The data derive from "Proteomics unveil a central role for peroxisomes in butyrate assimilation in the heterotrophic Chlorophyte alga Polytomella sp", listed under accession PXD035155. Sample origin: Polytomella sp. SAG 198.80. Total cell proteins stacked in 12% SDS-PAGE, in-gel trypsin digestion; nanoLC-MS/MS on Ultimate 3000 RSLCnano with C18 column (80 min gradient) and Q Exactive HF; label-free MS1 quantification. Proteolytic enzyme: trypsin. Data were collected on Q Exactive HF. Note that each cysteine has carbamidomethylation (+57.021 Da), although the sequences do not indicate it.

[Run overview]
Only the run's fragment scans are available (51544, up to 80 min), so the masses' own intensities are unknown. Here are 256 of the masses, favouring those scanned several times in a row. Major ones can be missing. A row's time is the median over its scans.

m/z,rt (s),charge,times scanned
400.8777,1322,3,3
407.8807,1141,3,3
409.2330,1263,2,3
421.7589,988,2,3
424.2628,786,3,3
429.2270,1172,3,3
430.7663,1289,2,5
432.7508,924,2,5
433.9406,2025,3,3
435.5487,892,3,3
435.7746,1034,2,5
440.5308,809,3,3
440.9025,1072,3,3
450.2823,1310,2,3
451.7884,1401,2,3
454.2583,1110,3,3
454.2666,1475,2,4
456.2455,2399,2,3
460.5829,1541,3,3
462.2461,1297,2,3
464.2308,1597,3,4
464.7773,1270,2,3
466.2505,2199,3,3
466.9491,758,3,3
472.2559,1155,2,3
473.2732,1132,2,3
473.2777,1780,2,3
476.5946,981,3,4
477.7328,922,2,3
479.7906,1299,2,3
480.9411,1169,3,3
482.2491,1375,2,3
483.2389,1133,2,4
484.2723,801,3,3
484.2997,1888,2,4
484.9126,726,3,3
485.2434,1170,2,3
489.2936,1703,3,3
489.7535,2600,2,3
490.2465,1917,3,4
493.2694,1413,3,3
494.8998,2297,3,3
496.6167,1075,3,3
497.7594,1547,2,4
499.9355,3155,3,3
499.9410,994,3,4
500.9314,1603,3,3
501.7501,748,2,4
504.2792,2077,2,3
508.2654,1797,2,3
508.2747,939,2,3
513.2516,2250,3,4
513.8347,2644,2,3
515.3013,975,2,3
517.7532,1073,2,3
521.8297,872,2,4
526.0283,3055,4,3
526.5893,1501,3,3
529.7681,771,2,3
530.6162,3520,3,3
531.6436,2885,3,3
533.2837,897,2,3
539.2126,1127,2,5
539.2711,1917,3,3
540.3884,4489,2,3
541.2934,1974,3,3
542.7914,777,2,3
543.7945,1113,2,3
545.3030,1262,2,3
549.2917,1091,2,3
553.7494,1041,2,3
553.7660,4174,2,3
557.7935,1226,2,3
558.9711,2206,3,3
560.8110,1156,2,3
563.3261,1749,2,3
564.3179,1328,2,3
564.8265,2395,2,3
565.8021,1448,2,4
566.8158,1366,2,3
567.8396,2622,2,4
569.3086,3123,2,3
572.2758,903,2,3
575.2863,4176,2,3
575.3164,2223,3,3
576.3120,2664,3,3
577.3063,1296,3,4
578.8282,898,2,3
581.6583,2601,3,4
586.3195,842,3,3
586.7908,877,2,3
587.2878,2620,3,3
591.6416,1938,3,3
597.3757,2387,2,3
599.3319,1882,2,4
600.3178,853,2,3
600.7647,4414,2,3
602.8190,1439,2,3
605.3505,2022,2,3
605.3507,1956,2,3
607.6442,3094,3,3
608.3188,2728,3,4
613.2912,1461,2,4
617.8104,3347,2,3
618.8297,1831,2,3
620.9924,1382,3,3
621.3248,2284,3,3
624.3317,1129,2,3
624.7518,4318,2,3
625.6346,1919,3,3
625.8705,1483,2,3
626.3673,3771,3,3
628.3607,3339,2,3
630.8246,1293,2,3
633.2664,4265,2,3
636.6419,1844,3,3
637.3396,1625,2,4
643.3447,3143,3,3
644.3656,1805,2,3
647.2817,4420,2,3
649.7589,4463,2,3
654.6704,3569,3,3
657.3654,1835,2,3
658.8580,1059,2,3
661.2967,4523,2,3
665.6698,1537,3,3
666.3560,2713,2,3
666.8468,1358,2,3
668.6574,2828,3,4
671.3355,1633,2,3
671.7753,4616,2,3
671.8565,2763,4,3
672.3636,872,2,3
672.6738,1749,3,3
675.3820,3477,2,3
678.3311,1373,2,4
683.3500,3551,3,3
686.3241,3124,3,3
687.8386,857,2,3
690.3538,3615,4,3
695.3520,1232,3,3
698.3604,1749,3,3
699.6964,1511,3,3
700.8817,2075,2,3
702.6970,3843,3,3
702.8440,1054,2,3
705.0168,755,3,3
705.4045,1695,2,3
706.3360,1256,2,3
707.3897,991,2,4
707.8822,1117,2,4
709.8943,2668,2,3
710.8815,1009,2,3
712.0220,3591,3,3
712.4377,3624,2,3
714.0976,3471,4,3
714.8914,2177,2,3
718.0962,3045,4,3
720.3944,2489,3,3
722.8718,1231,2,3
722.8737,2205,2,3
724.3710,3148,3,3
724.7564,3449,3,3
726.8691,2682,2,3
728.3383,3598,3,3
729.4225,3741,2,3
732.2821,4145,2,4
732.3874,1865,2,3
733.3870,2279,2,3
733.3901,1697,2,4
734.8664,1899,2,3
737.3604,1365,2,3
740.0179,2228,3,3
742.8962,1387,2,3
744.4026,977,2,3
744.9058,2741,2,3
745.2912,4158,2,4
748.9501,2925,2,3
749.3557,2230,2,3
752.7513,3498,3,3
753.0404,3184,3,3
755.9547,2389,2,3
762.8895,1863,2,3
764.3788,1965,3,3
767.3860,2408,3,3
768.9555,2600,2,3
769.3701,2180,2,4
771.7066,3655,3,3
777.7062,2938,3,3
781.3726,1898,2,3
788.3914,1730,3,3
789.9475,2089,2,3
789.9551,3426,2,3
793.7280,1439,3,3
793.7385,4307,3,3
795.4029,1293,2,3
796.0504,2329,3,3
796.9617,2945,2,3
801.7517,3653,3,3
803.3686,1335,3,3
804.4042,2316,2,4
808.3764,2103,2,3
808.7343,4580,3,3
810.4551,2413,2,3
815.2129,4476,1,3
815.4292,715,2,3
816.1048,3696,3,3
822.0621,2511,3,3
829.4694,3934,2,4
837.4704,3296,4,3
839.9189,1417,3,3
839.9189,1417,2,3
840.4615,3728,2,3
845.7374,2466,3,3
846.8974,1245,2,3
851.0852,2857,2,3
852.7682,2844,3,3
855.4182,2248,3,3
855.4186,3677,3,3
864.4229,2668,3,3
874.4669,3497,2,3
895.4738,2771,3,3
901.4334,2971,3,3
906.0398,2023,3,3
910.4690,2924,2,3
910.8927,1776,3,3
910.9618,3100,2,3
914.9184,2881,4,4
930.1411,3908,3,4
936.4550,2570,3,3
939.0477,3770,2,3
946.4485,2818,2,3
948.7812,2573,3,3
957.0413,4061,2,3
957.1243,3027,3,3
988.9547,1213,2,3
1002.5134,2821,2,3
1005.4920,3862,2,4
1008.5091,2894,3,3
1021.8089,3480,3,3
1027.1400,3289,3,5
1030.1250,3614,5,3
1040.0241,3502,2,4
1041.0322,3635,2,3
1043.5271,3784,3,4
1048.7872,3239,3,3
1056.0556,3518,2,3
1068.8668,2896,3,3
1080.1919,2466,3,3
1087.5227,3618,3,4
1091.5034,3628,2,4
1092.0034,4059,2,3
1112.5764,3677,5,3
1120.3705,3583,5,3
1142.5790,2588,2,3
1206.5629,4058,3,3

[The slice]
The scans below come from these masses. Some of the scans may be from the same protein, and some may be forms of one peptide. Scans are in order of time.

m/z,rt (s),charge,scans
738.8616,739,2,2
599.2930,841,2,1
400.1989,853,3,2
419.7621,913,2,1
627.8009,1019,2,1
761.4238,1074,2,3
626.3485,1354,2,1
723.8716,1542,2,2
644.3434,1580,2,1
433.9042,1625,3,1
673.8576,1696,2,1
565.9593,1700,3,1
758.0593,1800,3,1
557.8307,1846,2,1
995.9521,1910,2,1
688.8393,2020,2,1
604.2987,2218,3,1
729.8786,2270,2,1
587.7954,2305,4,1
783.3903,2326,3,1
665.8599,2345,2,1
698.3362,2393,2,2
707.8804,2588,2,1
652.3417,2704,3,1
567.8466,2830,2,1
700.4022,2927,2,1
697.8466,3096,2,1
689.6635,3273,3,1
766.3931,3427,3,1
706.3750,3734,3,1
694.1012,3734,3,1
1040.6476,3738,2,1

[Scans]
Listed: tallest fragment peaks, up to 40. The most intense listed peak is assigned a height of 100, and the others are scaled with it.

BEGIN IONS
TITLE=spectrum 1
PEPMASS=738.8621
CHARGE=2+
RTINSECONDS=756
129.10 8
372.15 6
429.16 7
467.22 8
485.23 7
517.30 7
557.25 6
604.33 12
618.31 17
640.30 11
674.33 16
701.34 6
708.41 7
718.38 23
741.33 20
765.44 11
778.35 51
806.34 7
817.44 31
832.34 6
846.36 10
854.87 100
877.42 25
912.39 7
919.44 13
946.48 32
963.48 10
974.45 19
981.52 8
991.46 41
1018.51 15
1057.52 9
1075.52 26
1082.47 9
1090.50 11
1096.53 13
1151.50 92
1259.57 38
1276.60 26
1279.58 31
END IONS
Best match: LSSNEEVNSLQEK (99%)
Protein: Uncharacterized protein (PPAR00522_LOCUS753, A0A7S0UPD2, Polytomella parva)
Assigned peaks: 129.10 [y1-H2O], 517.30 [y4], 604.33 [y5], 701.34 [y6-NH3], 718.38 [y6], 741.33 [b7-H2O], 817.44 [y7], 946.48 [y8], 1057.52 [y9-H2O], 1075.52 [y9], 1259.57 [y11-NH3], 1276.60 [y11]
Probably mixed in: GSGTSIPESDKCNVCSGEGLR/3 at m/z 737.33, with 778.35 [y7], 877.42 [y8], 991.46 [y9], 1151.50 [y10]

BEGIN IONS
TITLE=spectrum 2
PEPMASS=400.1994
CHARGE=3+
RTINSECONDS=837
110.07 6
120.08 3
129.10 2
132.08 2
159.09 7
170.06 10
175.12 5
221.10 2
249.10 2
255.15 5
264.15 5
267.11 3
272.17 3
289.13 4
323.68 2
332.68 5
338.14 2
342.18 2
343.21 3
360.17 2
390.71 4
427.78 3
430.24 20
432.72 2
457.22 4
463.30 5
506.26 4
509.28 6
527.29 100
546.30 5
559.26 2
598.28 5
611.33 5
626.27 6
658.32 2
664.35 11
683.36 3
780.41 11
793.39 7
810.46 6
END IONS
Best match: WFAEHPSAPR as its M+1 isotope (99%)
Protein: Uncharacterized protein (PPAR00522_LOCUS22762, A0A7S0VNC2, Polytomella parva)
Assigned peaks: 110.07 [Imm-H], 120.08 [Imm-F], 159.09 [Imm-W], 175.12 [y1], 249.10 [internal EH-H2O], 255.15 [y2-NH3], 264.15 [y5 2+], 267.11 [internal EH], 272.17 [y2], 323.68 [y6-H2O 2+], 332.68 [y6 2+], 338.14 [internal AEH], 343.21 [y3], 430.24 [y4], 432.72 [y8 2+], 506.26 [y9 2+], 509.28 [y5-H2O], 527.29 [y5], 664.35 [y6], 793.39 [y7]

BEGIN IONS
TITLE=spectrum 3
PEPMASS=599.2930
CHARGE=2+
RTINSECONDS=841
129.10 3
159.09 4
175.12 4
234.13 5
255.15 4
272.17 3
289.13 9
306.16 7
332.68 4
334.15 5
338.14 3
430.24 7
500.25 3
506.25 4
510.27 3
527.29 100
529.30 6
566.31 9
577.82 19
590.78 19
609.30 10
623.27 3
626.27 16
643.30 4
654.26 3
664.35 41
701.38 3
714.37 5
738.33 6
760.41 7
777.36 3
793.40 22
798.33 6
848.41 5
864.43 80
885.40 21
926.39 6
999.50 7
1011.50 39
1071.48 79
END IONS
Best match: WFAEHPSAPR (99%)
Protein: Uncharacterized protein (PPAR00522_LOCUS22762, A0A7S0VNC2, Polytomella parva)
Assigned peaks: 159.09 [Imm-W], 175.12 [y1], 255.15 [y2-NH3], 272.17 [y2], 306.16 [a2], 332.68 [y6 2+], 334.15 [b2], 338.14 [internal AEH], 430.24 [y4], 506.25 [y9 2+], 510.27 [y5-NH3], 527.29 [y5], 590.78 [parent-NH3 2+], 664.35 [y6], 793.40 [y7], 864.43 [y8], 1011.50 [y9]

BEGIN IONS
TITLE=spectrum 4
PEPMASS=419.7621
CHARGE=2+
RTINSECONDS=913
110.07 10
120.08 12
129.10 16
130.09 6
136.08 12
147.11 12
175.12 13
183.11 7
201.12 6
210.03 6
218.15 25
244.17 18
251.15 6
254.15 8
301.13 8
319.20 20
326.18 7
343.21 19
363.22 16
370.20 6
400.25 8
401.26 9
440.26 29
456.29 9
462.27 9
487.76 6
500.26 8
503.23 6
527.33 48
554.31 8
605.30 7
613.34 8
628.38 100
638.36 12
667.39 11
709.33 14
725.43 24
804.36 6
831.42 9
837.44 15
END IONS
Best match: LPTAIPAR (99%)
Protein: BP28 C-terminal domain-containing protein (PPAR00522_LOCUS15486, A0A7S0VEI4, Polytomella parva)
Assigned peaks: 175.12 [y1], 326.18 [y3-NH3], 343.21 [y3], 363.22 [y7 2+], 456.29 [y4], 527.33 [y5], 628.38 [y6], 725.43 [y7]

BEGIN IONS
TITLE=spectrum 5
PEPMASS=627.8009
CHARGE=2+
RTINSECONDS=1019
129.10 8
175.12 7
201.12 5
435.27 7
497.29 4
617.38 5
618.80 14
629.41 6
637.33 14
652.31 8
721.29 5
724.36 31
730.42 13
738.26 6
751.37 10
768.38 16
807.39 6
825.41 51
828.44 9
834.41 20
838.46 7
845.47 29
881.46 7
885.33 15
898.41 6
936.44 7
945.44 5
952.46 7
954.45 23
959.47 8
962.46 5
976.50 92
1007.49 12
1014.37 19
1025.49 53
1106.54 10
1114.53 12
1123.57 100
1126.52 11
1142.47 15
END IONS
Best match: QTAETSSDIFR (99%)
Protein: BP28 C-terminal domain-containing protein (PPAR00522_LOCUS15486, A0A7S0VEI4, Polytomella parva)
Assigned peaks: 175.12 [y1], 435.27 [y3], 618.80 [parent-H2O 2+], 637.33 [y5], 724.36 [y6], 807.39 [y7-H2O], 825.41 [y7], 936.44 [y8-H2O], 954.45 [y8], 1007.49 [y9-H2O], 1025.49 [y9]

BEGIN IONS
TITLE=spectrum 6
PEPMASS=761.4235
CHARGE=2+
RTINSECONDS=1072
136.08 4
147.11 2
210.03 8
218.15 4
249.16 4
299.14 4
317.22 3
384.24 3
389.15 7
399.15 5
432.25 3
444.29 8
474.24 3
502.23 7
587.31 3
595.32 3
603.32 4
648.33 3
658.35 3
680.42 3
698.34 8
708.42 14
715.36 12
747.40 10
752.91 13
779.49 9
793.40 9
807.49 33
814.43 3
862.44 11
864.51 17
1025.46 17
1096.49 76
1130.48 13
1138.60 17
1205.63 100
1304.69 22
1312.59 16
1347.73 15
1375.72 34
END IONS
Best match: NRIPGGIVGPEDVAK (99%)
Protein: Uncharacterized protein (PPAR00522_LOCUS22762, A0A7S0VNC2, Polytomella parva)
Assigned peaks: 147.11 [y1], 218.15 [y2], 317.22 [y3], 384.24 [b3], 399.15 [internal GPED], 432.25 [y4], 603.32 [b12 2+], 658.35 [y6], 680.42 [a7], 698.34 [y7-NH3], 708.42 [b7], 715.36 [y7], 752.91 [parent-NH3 2+], 779.49 [a8], 807.49 [b8], 814.43 [y8], 864.51 [b9], 1138.60 [y12], 1205.63 [b12], 1304.69 [b13], 1375.72 [b14]

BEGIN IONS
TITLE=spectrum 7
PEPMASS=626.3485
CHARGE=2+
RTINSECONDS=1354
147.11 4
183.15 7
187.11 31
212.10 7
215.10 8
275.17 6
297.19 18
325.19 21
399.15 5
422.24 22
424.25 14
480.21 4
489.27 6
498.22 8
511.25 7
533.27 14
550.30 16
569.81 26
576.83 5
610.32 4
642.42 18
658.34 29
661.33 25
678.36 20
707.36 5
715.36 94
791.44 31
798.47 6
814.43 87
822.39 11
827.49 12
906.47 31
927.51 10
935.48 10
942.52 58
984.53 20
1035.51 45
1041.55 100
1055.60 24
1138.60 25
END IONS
Compared with scan 6, this peptide measures about 270.15 Da lighter. Shared peaks include that scan's y1, y6, y7, y8 and y12. Moved by the same mass: that scan's b12 to 935.48 (b10 here).
Best match: IPGGIVGPEDVAK (99%)
Protein: Uncharacterized protein (PPAR00522_LOCUS22762, A0A7S0VNC2, Polytomella parva)
Assigned peaks: 147.11 [y1], 183.15 [a2], 187.11 [internal DV-CO], 212.10 [internal PGG], 215.10 [internal DV], 297.19 [a4], 325.19 [b4], 399.15 [internal GPED], 424.25 [internal PGGIV], 569.81 [y12 2+], 658.34 [y6], 715.36 [y7], 814.43 [y8], 927.51 [y9], 935.48 [b10], 984.53 [y10], 1041.55 [y11], 1138.60 [y12]

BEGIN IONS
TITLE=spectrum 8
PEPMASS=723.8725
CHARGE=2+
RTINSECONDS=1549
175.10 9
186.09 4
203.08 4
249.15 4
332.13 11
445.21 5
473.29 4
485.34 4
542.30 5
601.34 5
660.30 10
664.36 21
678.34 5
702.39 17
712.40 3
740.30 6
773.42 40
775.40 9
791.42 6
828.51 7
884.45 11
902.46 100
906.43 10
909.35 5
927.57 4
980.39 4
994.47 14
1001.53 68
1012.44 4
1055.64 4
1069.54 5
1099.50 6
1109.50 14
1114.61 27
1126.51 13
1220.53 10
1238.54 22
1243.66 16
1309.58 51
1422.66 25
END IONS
Best match: WKTEEATAQVQR (60%)
Protein: Uncharacterized protein (PPAR00522_LOCUS3236, A0A7S0USP1, Polytomella parva), if the peptide is right
Assigned peaks: 601.34 [y5], 702.39 [y6], 773.42 [y7], 884.45 [y8-H2O], 902.46 [y8]

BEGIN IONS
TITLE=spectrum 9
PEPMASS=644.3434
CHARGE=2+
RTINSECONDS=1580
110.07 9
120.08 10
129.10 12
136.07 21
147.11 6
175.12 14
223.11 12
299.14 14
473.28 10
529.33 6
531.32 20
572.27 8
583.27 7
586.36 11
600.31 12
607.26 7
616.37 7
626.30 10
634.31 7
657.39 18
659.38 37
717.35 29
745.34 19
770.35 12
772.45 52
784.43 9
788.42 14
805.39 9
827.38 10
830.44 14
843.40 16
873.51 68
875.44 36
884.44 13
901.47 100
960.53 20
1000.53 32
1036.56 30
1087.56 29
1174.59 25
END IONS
Best match: unidentified

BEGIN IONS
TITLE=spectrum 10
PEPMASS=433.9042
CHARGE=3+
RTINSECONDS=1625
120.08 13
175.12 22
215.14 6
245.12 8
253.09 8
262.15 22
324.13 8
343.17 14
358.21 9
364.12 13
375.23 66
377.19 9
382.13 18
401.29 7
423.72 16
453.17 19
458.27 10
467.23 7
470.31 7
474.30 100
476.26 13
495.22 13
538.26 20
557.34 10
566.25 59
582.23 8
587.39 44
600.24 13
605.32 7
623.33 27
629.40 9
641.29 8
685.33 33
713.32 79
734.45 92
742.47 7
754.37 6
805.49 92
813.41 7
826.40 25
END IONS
Best match: LEDHAFIVLSR (99%)
Protein: Uncharacterized protein (PPAR00522_LOCUS17258, A0A7S0VE84, Polytomella parva)
Assigned peaks: 120.08 [Imm-F], 175.12 [y1], 215.14 [a2], 245.12 [y2-NH3], 253.09 [internal DH], 262.15 [y2], 324.13 [internal DHA], 358.21 [y3-NH3], 364.12 [internal EDH-H2O], 375.23 [y3], 382.13 [internal EDH], 453.17 [internal EDHA], 467.23 [a4], 474.30 [y4], 495.22 [b4], 538.26 [a5], 566.25 [b5], 587.39 [y5], 685.33 [a6], 713.32 [b6], 734.45 [y6], 805.49 [y7], 826.40 [b7]

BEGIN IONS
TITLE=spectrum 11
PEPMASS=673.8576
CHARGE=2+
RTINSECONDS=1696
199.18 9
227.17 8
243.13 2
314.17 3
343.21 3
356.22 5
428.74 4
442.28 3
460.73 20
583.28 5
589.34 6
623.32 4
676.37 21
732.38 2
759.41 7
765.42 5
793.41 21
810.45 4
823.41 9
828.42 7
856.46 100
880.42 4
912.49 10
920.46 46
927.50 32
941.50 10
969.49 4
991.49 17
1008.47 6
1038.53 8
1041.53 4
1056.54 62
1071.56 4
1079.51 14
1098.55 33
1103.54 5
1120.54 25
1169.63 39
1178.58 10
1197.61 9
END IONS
Best match: ILEAPM[Oxidation]SFVAPR (99%)
Protein: Uncharacterized protein (PPAR00522_LOCUS22762, A0A7S0VNC2, Polytomella parva)
Assigned peaks: 199.18 [a2], 227.17 [b2], 314.17 [internal LEA], 343.21 [y3], 356.22 [b3], 428.74 [y8-CH4SO 2+], 442.28 [y4], 460.73 [y8 2+], 589.34 [y5], 676.37 [y6], 759.41 [y7-CH4SO], 823.41 [y7], 856.46 [y8-CH4SO], 920.46 [y8], 927.50 [y9-CH4SO], 991.49 [y9], 1056.54 [y10-CH4SO], 1120.54 [y10], 1169.63 [y11-CH4SO]

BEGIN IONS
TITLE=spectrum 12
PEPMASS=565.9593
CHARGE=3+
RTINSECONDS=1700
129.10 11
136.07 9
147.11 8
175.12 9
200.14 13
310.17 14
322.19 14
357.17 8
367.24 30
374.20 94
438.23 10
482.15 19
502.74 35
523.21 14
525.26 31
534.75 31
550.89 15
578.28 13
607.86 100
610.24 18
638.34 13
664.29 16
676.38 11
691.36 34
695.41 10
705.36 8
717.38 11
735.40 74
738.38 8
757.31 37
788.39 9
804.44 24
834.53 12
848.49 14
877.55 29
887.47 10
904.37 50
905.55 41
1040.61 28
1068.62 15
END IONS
Best match: NSDFTDIVILHEHR (90%)
Protein: Brix domain-containing protein (PPAR00522_LOCUS13643, A0A7S0V6G4, Polytomella parva)
Assigned peaks: 175.12 [y1], 578.28 [y4], 691.36 [y5], 804.44 [y6]

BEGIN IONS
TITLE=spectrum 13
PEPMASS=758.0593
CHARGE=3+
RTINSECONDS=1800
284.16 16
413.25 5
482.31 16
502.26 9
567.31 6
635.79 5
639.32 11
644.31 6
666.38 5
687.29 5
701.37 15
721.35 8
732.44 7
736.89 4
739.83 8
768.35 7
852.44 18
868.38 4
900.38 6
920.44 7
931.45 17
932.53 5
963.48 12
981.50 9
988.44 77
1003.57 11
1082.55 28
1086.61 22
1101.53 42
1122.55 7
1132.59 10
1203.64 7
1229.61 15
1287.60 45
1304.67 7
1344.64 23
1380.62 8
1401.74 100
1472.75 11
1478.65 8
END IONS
Best match: IVAVEGCAAPTAEAAEHLPPIR (90%)
Protein: Uncharacterized protein (PPAR00522_LOCUS16420, A0A7S0YQU5, Polytomella parva)
Assigned peaks: 482.31 [y4], 701.37 [y13 2+], 732.44 [y6], 736.89 [y14 2+], 852.44 [y16 2+], 932.53 [y8], 1003.57 [y9], 1122.55 [b12-H2O], 1132.59 [y10], 1203.64 [y11], 1304.67 [y12], 1401.74 [y13], 1472.75 [y14]

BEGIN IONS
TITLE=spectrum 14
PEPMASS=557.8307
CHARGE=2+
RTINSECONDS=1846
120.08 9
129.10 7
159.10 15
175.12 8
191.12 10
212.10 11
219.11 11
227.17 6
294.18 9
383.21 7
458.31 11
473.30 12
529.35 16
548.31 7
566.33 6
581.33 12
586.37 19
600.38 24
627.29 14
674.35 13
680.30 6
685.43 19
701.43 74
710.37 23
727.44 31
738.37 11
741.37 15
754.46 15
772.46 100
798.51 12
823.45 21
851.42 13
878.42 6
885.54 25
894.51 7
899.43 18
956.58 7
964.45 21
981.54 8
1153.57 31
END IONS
Best match: ASALATAAAVIR (99%)
Protein: BP28 C-terminal domain-containing protein (PPAR00522_LOCUS15486, A0A7S0VEI4, Polytomella parva)
Assigned peaks: 175.12 [y1], 212.10 [b3-H2O], 458.31 [y4], 529.35 [y5], 600.38 [y6], 701.43 [y7], 754.46 [y8-H2O], 772.46 [y8], 885.54 [y9], 956.58 [y10]

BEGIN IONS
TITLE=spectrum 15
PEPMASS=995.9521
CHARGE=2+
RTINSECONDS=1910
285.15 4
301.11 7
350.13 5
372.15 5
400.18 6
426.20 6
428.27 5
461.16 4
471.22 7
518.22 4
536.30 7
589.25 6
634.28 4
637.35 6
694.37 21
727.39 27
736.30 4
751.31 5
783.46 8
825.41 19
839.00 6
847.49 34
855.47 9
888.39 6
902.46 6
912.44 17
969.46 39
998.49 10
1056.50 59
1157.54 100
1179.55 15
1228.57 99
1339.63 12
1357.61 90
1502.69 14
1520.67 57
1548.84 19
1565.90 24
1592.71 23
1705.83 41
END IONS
Best match: VGQDAYEATSGSMGTFELK (99%)
Protein: Anaphase-promoting complex subunit 4 WD40 domain-containing protein (PPAR00522_LOCUS18026, A0A7S0YLM4, Polytomella parva)
Assigned peaks: 285.15 [b3], 301.11 [internal GQD], 350.13 [internal DAY], 372.15 [internal GQDA], 400.18 [b4], 471.22 [b5], 536.30 [y4], 634.28 [b6], 637.35 [y5], 694.37 [y6], 825.41 [y7], 912.44 [y8], 969.46 [y9], 1056.50 [y10], 1157.54 [y11], 1228.57 [y12], 1339.63 [y13-H2O], 1357.61 [y13], 1502.69 [y14-H2O], 1520.67 [y14]

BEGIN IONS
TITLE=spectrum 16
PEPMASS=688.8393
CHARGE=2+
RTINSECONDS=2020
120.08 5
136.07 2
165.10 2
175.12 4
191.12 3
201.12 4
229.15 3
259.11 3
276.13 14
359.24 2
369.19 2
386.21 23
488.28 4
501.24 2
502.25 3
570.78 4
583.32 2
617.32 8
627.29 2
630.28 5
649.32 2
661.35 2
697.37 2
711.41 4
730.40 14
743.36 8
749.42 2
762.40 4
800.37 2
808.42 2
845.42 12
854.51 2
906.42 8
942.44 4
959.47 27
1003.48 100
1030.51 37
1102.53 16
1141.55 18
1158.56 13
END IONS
Best match: AFQANDLEEALR (99%)
Protein: J domain-containing protein (PPAR00522_LOCUS4616, A0A7S0YC69, Polytomella parva)
Assigned peaks: 120.08 [Imm-F], 175.12 [y1], 191.12 [a2], 276.13 [internal FQ], 359.24 [y3], 488.28 [y4], 570.78 [y10-H2O 2+], 617.32 [y5], 730.40 [y6], 845.42 [y7], 942.44 [y8-NH3], 959.47 [y8], 1030.51 [y9], 1141.55 [y10-NH3], 1158.56 [y10]

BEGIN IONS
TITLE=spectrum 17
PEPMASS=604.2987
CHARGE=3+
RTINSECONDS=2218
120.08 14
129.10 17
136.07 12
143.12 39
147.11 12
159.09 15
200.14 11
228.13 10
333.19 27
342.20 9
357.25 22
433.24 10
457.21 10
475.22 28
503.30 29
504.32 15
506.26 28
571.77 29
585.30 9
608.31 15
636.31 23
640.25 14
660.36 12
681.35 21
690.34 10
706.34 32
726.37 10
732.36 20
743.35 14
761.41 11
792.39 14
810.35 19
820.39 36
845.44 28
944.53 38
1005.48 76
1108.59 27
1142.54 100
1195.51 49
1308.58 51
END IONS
Best match: GIGVDNLHCLNDGLWK (99%)
Protein: PUA domain-containing protein (PPAR00522_LOCUS8660, A0A7S0UUF1, Polytomella parva)
Assigned peaks: 129.10 [y1-H2O], 143.12 [a2], 147.11 [y1], 159.09 [Imm-W], 200.14 [a3], 228.13 [b3], 333.19 [y2], 475.22 [b9-NH3 2+], 503.30 [y4], 571.77 [y9 2+], 732.36 [y6], 845.44 [y7], 1005.48 [y8], 1142.54 [y9]

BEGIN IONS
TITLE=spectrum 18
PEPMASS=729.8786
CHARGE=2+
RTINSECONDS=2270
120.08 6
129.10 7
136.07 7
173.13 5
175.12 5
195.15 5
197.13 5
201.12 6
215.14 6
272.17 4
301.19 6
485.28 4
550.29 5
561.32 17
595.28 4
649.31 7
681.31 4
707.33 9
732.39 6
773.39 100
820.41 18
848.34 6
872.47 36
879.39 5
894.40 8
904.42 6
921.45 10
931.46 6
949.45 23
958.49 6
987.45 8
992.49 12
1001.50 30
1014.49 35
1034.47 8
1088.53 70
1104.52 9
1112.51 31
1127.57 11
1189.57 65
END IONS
Best match: VGLTSEVPDCLLR (99%)
Protein: SET domain-containing protein (PPAR00522_LOCUS1535, A0A7S0UNM8, Polytomella parva)
Assigned peaks: 129.10 [a2], 175.12 [y1], 197.13 [internal VP], 215.14 [internal LT], 561.32 [y4], 773.39 [y6], 872.47 [y7], 1001.50 [y8], 1088.53 [y9], 1189.57 [y10]

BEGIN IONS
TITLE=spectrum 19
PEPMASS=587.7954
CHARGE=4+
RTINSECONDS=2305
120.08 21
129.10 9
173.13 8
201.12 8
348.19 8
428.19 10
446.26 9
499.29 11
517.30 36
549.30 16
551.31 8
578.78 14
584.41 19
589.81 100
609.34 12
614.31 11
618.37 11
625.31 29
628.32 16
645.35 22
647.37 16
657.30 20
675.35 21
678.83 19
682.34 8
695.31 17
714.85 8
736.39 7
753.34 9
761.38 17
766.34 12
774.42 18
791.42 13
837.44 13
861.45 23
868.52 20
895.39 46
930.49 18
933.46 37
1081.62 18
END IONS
Best match: SIFWKPPHTFDAEFQAEVAK (90%)
Protein: Uncharacterized protein (PPAR00522_LOCUS22762, A0A7S0VNC2, Polytomella parva)
Assigned peaks: 120.08 [Imm-F], 129.10 [y1-H2O], 173.13 [a2], 201.12 [b2], 348.19 [b3], 446.26 [y4], 517.30 [y5], 628.32 [y6-NH3], 645.35 [y6], 678.83 [b11 2+], 695.31 [internal PPHTFD], 774.42 [y7-H2O]

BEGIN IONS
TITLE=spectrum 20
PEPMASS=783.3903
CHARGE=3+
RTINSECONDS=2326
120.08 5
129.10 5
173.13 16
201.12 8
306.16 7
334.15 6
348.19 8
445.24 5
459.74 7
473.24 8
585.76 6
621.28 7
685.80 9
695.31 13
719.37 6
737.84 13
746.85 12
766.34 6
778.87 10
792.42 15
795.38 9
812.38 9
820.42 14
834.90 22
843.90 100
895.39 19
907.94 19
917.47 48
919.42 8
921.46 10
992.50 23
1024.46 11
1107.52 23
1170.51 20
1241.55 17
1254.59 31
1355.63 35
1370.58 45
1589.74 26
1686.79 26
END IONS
Best match: SIFWKPPHTFDAEFQAEVAK (99%)
Protein: Uncharacterized protein (PPAR00522_LOCUS22762, A0A7S0VNC2, Polytomella parva)
Assigned peaks: 120.08 [Imm-F], 129.10 [y1-H2O], 173.13 [a2], 201.12 [b2], 306.16 [internal FW-CO], 334.15 [internal FW], 348.19 [b3], 695.31 [internal PPHTFD], 737.84 [y13-H2O 2+], 746.85 [y13 2+], 778.87 [b13 2+], 792.42 [y7], 795.38 [y14 2+], 834.90 [y15-H2O 2+], 843.90 [y15 2+], 907.94 [y16 2+], 921.46 [y8], 992.50 [y9], 1107.52 [y10], 1254.59 [y11], 1355.63 [y12], 1589.74 [y14], 1686.79 [y15]

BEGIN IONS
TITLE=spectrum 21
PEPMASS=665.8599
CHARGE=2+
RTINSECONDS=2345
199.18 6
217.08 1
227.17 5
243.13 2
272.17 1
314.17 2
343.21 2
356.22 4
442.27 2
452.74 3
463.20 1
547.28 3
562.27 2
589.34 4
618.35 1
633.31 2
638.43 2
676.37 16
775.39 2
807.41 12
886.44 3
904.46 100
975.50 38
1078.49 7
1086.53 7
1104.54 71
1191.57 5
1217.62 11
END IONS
Against scan 11, this peptide measures about 16.00 Da lighter. The peaks in common include scan 11's b2, b3, y3, y4, y5 and y6. Shifted by that mass, divided by the ion's charge: scan 11's y7 to 807.41, y8 to 904.46, y8 2+ to 452.74, y9 to 975.50, y10 to 1104.54.
Best match: ILEAPMSFVAPR (99%)
Protein: Uncharacterized protein (PPAR00522_LOCUS22762, A0A7S0VNC2, Polytomella parva)
Assigned peaks: 199.18 [a2], 227.17 [b2], 243.13 [internal LE], 272.17 [y2], 314.17 [internal LEA], 343.21 [y3], 356.22 [b3], 442.27 [y4], 452.74 [y8 2+], 463.20 [internal PMSF], 562.27 [internal PMSFV], 589.34 [y5], 633.31 [internal PMSFVA], 676.37 [y6], 807.41 [y7], 904.46 [y8], 975.50 [y9], 1086.53 [y10-H2O], 1104.54 [y10], 1217.62 [y11]

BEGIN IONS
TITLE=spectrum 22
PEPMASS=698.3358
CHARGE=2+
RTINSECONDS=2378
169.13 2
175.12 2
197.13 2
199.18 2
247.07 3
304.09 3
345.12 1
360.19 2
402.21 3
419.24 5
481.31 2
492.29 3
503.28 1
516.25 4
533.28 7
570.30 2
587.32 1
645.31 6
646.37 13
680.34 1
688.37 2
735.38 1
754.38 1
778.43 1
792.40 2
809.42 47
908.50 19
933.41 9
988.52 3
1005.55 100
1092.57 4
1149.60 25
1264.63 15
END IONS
Best match: MN[Deamidated]GSPVYLNPFR (99%)
Protein: Uncharacterized protein (PPAR00522_LOCUS22762, A0A7S0VNC2, Polytomella parva)
Assigned peaks: 169.13 [internal PV-CO], 175.12 [y1], 197.13 [internal PV], 247.07 [b2], 304.09 [b3], 360.19 [internal PVY], 402.21 [y3-NH3], 419.24 [y3], 503.28 [y8 2+], 516.25 [y4-NH3], 533.28 [y4], 587.32 [internal PVYLN], 646.37 [y5], 792.40 [y6-NH3], 809.42 [y6], 908.50 [y7], 988.52 [y8-NH3], 1005.55 [y8], 1092.57 [y9], 1149.60 [y10], 1264.63 [y11]

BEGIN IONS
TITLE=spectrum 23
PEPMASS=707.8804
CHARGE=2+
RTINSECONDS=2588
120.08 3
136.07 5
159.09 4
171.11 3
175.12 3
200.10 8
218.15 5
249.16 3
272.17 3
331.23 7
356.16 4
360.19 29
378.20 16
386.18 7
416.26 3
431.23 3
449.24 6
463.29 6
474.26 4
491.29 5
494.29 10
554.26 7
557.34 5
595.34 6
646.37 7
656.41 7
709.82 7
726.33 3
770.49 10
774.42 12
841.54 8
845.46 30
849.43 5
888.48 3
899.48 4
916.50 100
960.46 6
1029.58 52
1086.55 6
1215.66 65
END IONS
Best match: AQWIAAQMVALGR (99%)
Protein: Tudor domain-containing protein (PPAR00522_LOCUS8100, A0A7S0UTR3, Polytomella parva)
Assigned peaks: 159.09 [Imm-W], 171.11 [internal VA], 175.12 [y1], 200.10 [b2], 386.18 [b3], 416.26 [y4], 646.37 [y6], 774.42 [y7], 845.46 [y8], 899.48 [y9-NH3], 916.50 [y9], 1029.58 [y10], 1215.66 [y11]

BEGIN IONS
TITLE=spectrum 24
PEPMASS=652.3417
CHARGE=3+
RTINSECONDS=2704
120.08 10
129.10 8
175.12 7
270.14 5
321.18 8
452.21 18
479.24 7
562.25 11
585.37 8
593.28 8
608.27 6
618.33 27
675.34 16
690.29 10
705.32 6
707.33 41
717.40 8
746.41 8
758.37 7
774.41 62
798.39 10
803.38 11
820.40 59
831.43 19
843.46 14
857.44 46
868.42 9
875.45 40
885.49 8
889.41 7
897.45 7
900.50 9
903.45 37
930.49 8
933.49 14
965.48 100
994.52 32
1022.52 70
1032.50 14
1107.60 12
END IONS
Best match: FREELVTFILNNTSSGK (99%)
Protein: PFU domain-containing protein (PPAR00522_LOCUS20632, A0A7S0VIL6, Polytomella parva)
Assigned peaks: 120.08 [Imm-F], 129.10 [y1-H2O], 479.24 [y5], 562.25 [b4], 593.28 [y6], 675.34 [b5], 690.29 [y7-NH3], 707.33 [y7], 746.41 [a6], 774.41 [b6], 803.38 [y8-NH3], 820.40 [y8], 857.44 [b7-H2O], 875.45 [b7], 933.49 [y9], 1022.52 [b8]

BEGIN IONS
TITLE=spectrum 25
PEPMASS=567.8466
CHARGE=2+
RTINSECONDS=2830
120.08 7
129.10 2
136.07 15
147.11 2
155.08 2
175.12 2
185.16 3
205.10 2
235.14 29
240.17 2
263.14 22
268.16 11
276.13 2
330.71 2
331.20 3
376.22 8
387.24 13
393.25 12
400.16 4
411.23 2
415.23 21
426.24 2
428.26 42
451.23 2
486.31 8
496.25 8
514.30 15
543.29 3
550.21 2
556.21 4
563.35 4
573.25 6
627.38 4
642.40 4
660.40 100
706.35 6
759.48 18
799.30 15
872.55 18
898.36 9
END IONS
Best match: not identified

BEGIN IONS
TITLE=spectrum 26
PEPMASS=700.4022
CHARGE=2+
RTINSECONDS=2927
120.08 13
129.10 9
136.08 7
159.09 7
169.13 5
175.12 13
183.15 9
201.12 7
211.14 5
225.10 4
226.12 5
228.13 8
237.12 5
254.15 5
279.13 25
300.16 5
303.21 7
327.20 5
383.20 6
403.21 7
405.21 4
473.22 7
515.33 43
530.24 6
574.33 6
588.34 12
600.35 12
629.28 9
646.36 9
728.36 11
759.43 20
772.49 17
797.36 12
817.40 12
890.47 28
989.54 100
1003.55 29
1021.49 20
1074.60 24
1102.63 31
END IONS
Best match: LSPLGCGALASILK (85%)
Protein: Pumilio domain-containing protein NOP9 (PPAR00522_LOCUS7727, A0A7S0UYJ8, Polytomella parva)
Assigned peaks: 129.10 [y1-H2O], 201.12 [b2], 600.35 [y12 2+], 772.49 [y8], 989.54 [y10], 1102.63 [y11]

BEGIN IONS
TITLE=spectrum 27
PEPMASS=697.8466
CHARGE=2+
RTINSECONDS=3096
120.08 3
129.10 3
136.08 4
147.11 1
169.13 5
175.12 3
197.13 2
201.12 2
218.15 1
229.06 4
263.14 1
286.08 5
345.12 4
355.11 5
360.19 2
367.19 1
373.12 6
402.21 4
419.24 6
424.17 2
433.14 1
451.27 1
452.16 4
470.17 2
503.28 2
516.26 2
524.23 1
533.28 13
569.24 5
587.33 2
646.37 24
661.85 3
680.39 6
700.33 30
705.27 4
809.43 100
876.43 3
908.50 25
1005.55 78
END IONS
Compared with scan 22, this peptide measures about 0.98 Da lighter. Shared peaks include that scan's y1, y3, y4, y5, y6, y7, y8 and y8 2+.
Best match: MNGSPVYLNPFR (99%)
Protein: Uncharacterized protein (PPAR00522_LOCUS22762, A0A7S0VNC2, Polytomella parva)
Assigned peaks: 120.08 [Imm-F], 136.08 [Imm-Y], 169.13 [internal PV-CO], 175.12 [y1], 197.13 [internal PV], 229.06 [b2-NH3], 263.14 [internal VY], 286.08 [b3-NH3], 360.19 [internal PVY], 373.12 [b4-NH3], 402.21 [y3-NH3], 419.24 [y3], 470.17 [b5-NH3], 503.28 [y8 2+], 516.26 [y4-NH3], 533.28 [y4], 569.24 [b6-NH3], 646.37 [y5], 809.43 [y6], 908.50 [y7], 1005.55 [y8]

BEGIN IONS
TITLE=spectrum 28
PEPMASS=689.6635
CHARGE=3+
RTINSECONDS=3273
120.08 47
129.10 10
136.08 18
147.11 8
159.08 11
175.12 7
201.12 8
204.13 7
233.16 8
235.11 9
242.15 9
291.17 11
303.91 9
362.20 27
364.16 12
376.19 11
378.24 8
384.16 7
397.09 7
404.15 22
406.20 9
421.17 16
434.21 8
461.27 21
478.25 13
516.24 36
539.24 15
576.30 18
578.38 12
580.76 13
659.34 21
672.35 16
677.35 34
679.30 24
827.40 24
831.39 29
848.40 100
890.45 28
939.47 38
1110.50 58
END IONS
Best match: QYELYFLDFGNTDVAGSK (99%)
Protein: Tudor domain-containing protein (PPAR00522_LOCUS8100, A0A7S0UTR3, Polytomella parva)
Assigned peaks: 120.08 [Imm-F], 129.10 [y1-H2O], 136.08 [Imm-Y], 147.11 [y1], 291.17 [y3], 362.20 [y4], 376.19 [internal FLD], 404.15 [b3-NH3], 421.17 [b3], 461.27 [y5], 516.24 [b4-H2O], 576.30 [y6], 659.34 [y7-H2O], 677.35 [y7], 679.30 [b5-H2O], 831.39 [y9-NH3], 848.40 [y9], 939.47 [b7-H2O], 1110.50 [y11]

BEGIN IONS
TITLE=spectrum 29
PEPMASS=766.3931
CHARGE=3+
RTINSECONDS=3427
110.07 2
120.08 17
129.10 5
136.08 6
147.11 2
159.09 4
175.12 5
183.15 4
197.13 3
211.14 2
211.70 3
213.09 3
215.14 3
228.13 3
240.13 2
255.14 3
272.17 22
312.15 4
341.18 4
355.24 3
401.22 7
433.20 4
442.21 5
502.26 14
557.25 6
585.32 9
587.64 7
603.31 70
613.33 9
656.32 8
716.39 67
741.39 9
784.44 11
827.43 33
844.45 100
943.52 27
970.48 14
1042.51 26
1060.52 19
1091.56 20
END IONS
Best match: VGVTEVTSASEFFVQITTEPR (99%)
Protein: Tudor domain-containing protein (PPAR00522_LOCUS8100, A0A7S0UTR3, Polytomella parva)
Assigned peaks: 120.08 [Imm-F], 129.10 [a2], 175.12 [y1], 197.13 [internal IT-H2O], 215.14 [internal IT], 228.13 [internal VQ], 255.14 [y2-NH3], 272.17 [y2], 401.22 [y3], 502.26 [y4], 585.32 [b6], 603.31 [y5], 716.39 [y6], 827.43 [y7-NH3], 844.45 [b9], 943.52 [y8], 1042.51 [b11-H2O], 1060.52 [b11]

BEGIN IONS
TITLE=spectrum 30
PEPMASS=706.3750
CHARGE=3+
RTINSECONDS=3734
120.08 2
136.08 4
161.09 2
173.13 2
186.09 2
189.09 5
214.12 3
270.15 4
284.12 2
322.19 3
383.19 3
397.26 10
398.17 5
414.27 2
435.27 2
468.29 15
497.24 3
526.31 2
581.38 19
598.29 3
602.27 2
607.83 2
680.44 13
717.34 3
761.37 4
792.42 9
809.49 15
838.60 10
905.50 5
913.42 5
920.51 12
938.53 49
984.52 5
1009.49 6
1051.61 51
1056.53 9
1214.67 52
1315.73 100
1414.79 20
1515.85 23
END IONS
Best match: STVNAETVTYLEEVIAHLK (99%)
Protein: Pumilio domain-containing protein NOP9 (PPAR00522_LOCUS7727, A0A7S0UYJ8, Polytomella parva)
Assigned peaks: 136.08 [Imm-Y], 161.09 [a2], 186.09 [internal NA], 189.09 [b2], 214.12 [internal VN], 270.15 [b3-H2O], 322.19 [internal IAH], 397.26 [y3], 435.27 [internal IAHL], 468.29 [y4], 526.31 [y9 2+], 581.38 [y5], 602.27 [b6], 607.83 [y10 2+], 680.44 [y6], 809.49 [y7], 920.51 [y8-H2O], 938.53 [y8], 1051.61 [y9], 1214.67 [y10], 1315.73 [y11], 1414.79 [y12], 1515.85 [y13]

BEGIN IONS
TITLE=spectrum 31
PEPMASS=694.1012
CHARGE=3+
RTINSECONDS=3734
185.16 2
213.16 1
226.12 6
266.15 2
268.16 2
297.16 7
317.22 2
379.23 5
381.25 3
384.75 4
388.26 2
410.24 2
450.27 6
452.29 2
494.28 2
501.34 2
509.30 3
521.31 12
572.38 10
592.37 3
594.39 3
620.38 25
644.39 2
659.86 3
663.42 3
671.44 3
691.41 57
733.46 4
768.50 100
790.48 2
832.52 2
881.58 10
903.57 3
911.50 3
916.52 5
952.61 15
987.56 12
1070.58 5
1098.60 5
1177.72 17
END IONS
Best match: VLPPALAAVAPQAIPVALAGLK (99%)
Protein: Tudor domain-containing protein (PPAR00522_LOCUS8100, A0A7S0UTR3, Polytomella parva)
Assigned peaks: 185.16 [a2], 213.16 [b2], 226.12 [internal PQ], 266.15 [internal PPA], 268.16 [internal VAP], 297.16 [internal APQ], 317.22 [y3], 379.23 [internal LPPA], 381.25 [internal AIPV], 384.75 [y8 2+], 388.26 [y4], 410.24 [internal PQAI], 450.27 [internal PPALA], 452.29 [internal PVALA], 501.34 [y5], 509.30 [internal PVALAG], 521.31 [internal PPALAA], 572.38 [y6], 671.44 [y7], 733.46 [b8], 768.50 [y8], 832.52 [b9], 881.58 [y9], 903.57 [b10], 952.61 [y10], 1177.72 [y12]

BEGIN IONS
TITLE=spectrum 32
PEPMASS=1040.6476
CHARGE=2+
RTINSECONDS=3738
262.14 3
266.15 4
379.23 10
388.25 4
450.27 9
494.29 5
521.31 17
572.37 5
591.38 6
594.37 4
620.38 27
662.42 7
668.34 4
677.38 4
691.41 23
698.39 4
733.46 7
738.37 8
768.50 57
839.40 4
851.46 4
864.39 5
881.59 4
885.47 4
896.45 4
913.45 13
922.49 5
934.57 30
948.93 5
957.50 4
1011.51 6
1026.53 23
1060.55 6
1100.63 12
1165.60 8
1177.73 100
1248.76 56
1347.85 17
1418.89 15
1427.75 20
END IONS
The same neutral mass as scan 31, at another charge and at about the same time. Recurring here: scan 31's b8, y4, y6, y8, y9 and y12.
Best match: VLPPALAAVAPQAIPVALAGLK (90%)
Protein: Tudor domain-containing protein (PPAR00522_LOCUS8100, A0A7S0UTR3, Polytomella parva)
Assigned peaks: 266.15 [internal PPA], 379.23 [internal LPPA], 388.25 [y4], 450.27 [internal PPALA], 521.31 [internal PPALAA], 572.37 [y6], 591.38 [b6], 662.42 [b7], 733.46 [b8], 768.50 [y8], 881.59 [y9], 934.57 [y20 2+], 1177.73 [y12], 1248.76 [y13], 1347.85 [y14], 1418.89 [y15]

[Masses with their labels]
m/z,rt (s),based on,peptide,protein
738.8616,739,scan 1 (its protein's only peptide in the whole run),LSSNEEVNSLQEK,Uncharacterized protein (A0A7S0UPD2) (rests on one peptide)
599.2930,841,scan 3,WFAEHPSAPR,Uncharacterized protein (A0A7S0VNC2)
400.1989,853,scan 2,WFAEHPSAPR as its M+1 isotope,Uncharacterized protein (A0A7S0VNC2)
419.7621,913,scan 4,LPTAIPAR,BP28 C-terminal domain-containing protein (A0A7S0VEI4)
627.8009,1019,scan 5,QTAETSSDIFR,BP28 C-terminal domain-containing protein (A0A7S0VEI4)
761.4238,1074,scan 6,NRIPGGIVGPEDVAK,Uncharacterized protein (A0A7S0VNC2)
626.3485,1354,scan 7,IPGGIVGPEDVAK,Uncharacterized protein (A0A7S0VNC2)
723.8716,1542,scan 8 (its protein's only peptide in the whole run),WKTEEATAQVQR (uncertain),"Uncharacterized protein (A0A7S0USP1), if the peptide is right (rests on one peptide)"
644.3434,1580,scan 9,unassigned,-
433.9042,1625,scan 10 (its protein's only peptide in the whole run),LEDHAFIVLSR,Uncharacterized protein (A0A7S0VE84) (rests on one peptide)
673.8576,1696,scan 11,ILEAPM[Oxidation]SFVAPR,Uncharacterized protein (A0A7S0VNC2)
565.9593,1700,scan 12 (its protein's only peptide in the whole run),NSDFTDIVILHEHR,Brix domain-containing protein (A0A7S0V6G4) (rests on one peptide)
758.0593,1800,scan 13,IVAVEGCAAPTAEAAEHLPPIR,Uncharacterized protein (A0A7S0YQU5)
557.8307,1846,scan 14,ASALATAAAVIR,BP28 C-terminal domain-containing protein (A0A7S0VEI4)
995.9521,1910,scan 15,VGQDAYEATSGSMGTFELK,Anaphase-promoting complex subunit 4 WD40 domain-containing protein (A0A7S0YLM4)
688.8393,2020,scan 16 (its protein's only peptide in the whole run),AFQANDLEEALR,J domain-containing protein (A0A7S0YC69) (rests on one peptide)
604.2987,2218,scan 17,GIGVDNLHCLNDGLWK,PUA domain-containing protein (A0A7S0UUF1)
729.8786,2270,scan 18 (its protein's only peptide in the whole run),VGLTSEVPDCLLR,SET domain-containing protein (A0A7S0UNM8) (rests on one peptide)
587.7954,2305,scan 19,SIFWKPPHTFDAEFQAEVAK,Uncharacterized protein (A0A7S0VNC2)
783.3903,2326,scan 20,SIFWKPPHTFDAEFQAEVAK,Uncharacterized protein (A0A7S0VNC2)
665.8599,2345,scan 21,ILEAPMSFVAPR,Uncharacterized protein (A0A7S0VNC2)
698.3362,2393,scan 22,MN[Deamidated]GSPVYLNPFR,Uncharacterized protein (A0A7S0VNC2)
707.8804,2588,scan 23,AQWIAAQMVALGR,Tudor domain-containing protein (A0A7S0UTR3)
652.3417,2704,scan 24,FREELVTFILNNTSSGK,PFU domain-containing protein (A0A7S0VIL6)
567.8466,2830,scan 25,unassigned,-
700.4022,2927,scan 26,LSPLGCGALASILK,Pumilio domain-containing protein NOP9 (A0A7S0UYJ8)
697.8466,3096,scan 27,MNGSPVYLNPFR,Uncharacterized protein (A0A7S0VNC2)
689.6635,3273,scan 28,QYELYFLDFGNTDVAGSK,Tudor domain-containing protein (A0A7S0UTR3)
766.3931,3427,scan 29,VGVTEVTSASEFFVQITTEPR,Tudor domain-containing protein (A0A7S0UTR3)
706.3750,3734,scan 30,STVNAETVTYLEEVIAHLK,Pumilio domain-containing protein NOP9 (A0A7S0UYJ8)
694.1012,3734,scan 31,VLPPALAAVAPQAIPVALAGLK,Tudor domain-containing protein (A0A7S0UTR3)
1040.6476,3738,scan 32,VLPPALAAVAPQAIPVALAGLK,Tudor domain-containing protein (A0A7S0UTR3)

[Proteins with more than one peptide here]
- Scans 2, 3, 6, 7, 11, 19, 20, 21, 22 and 27: 6 peptides of Uncharacterized protein (PPAR00522_LOCUS22762, A0A7S0VNC2, Polytomella parva). These scans cover residues 40-49, 53-64, 81-100 and 108-134 of its 138 residues.
- Scans 4, 5 and 14: 3 peptides of BP28 C-terminal domain-containing protein (PPAR00522_LOCUS15486, A0A7S0VEI4, Polytomella parva). These scans cover residues 169-179, 284-295 and 459-466 of its 682 residues.
- Scans 23, 28, 29, 31 and 32: 4 peptides of Tudor domain-containing protein (PPAR00522_LOCUS8100, A0A7S0UTR3, Polytomella parva). These scans cover residues 67-100, 137-154 and 158-179 of its 261 residues.
- Scans 26 and 30: 2 peptides of Pumilio domain-containing protein NOP9 (PPAR00522_LOCUS7727, A0A7S0UYJ8, Polytomella parva). These scans cover residues 26-44 and 508-521 of its 605 residues.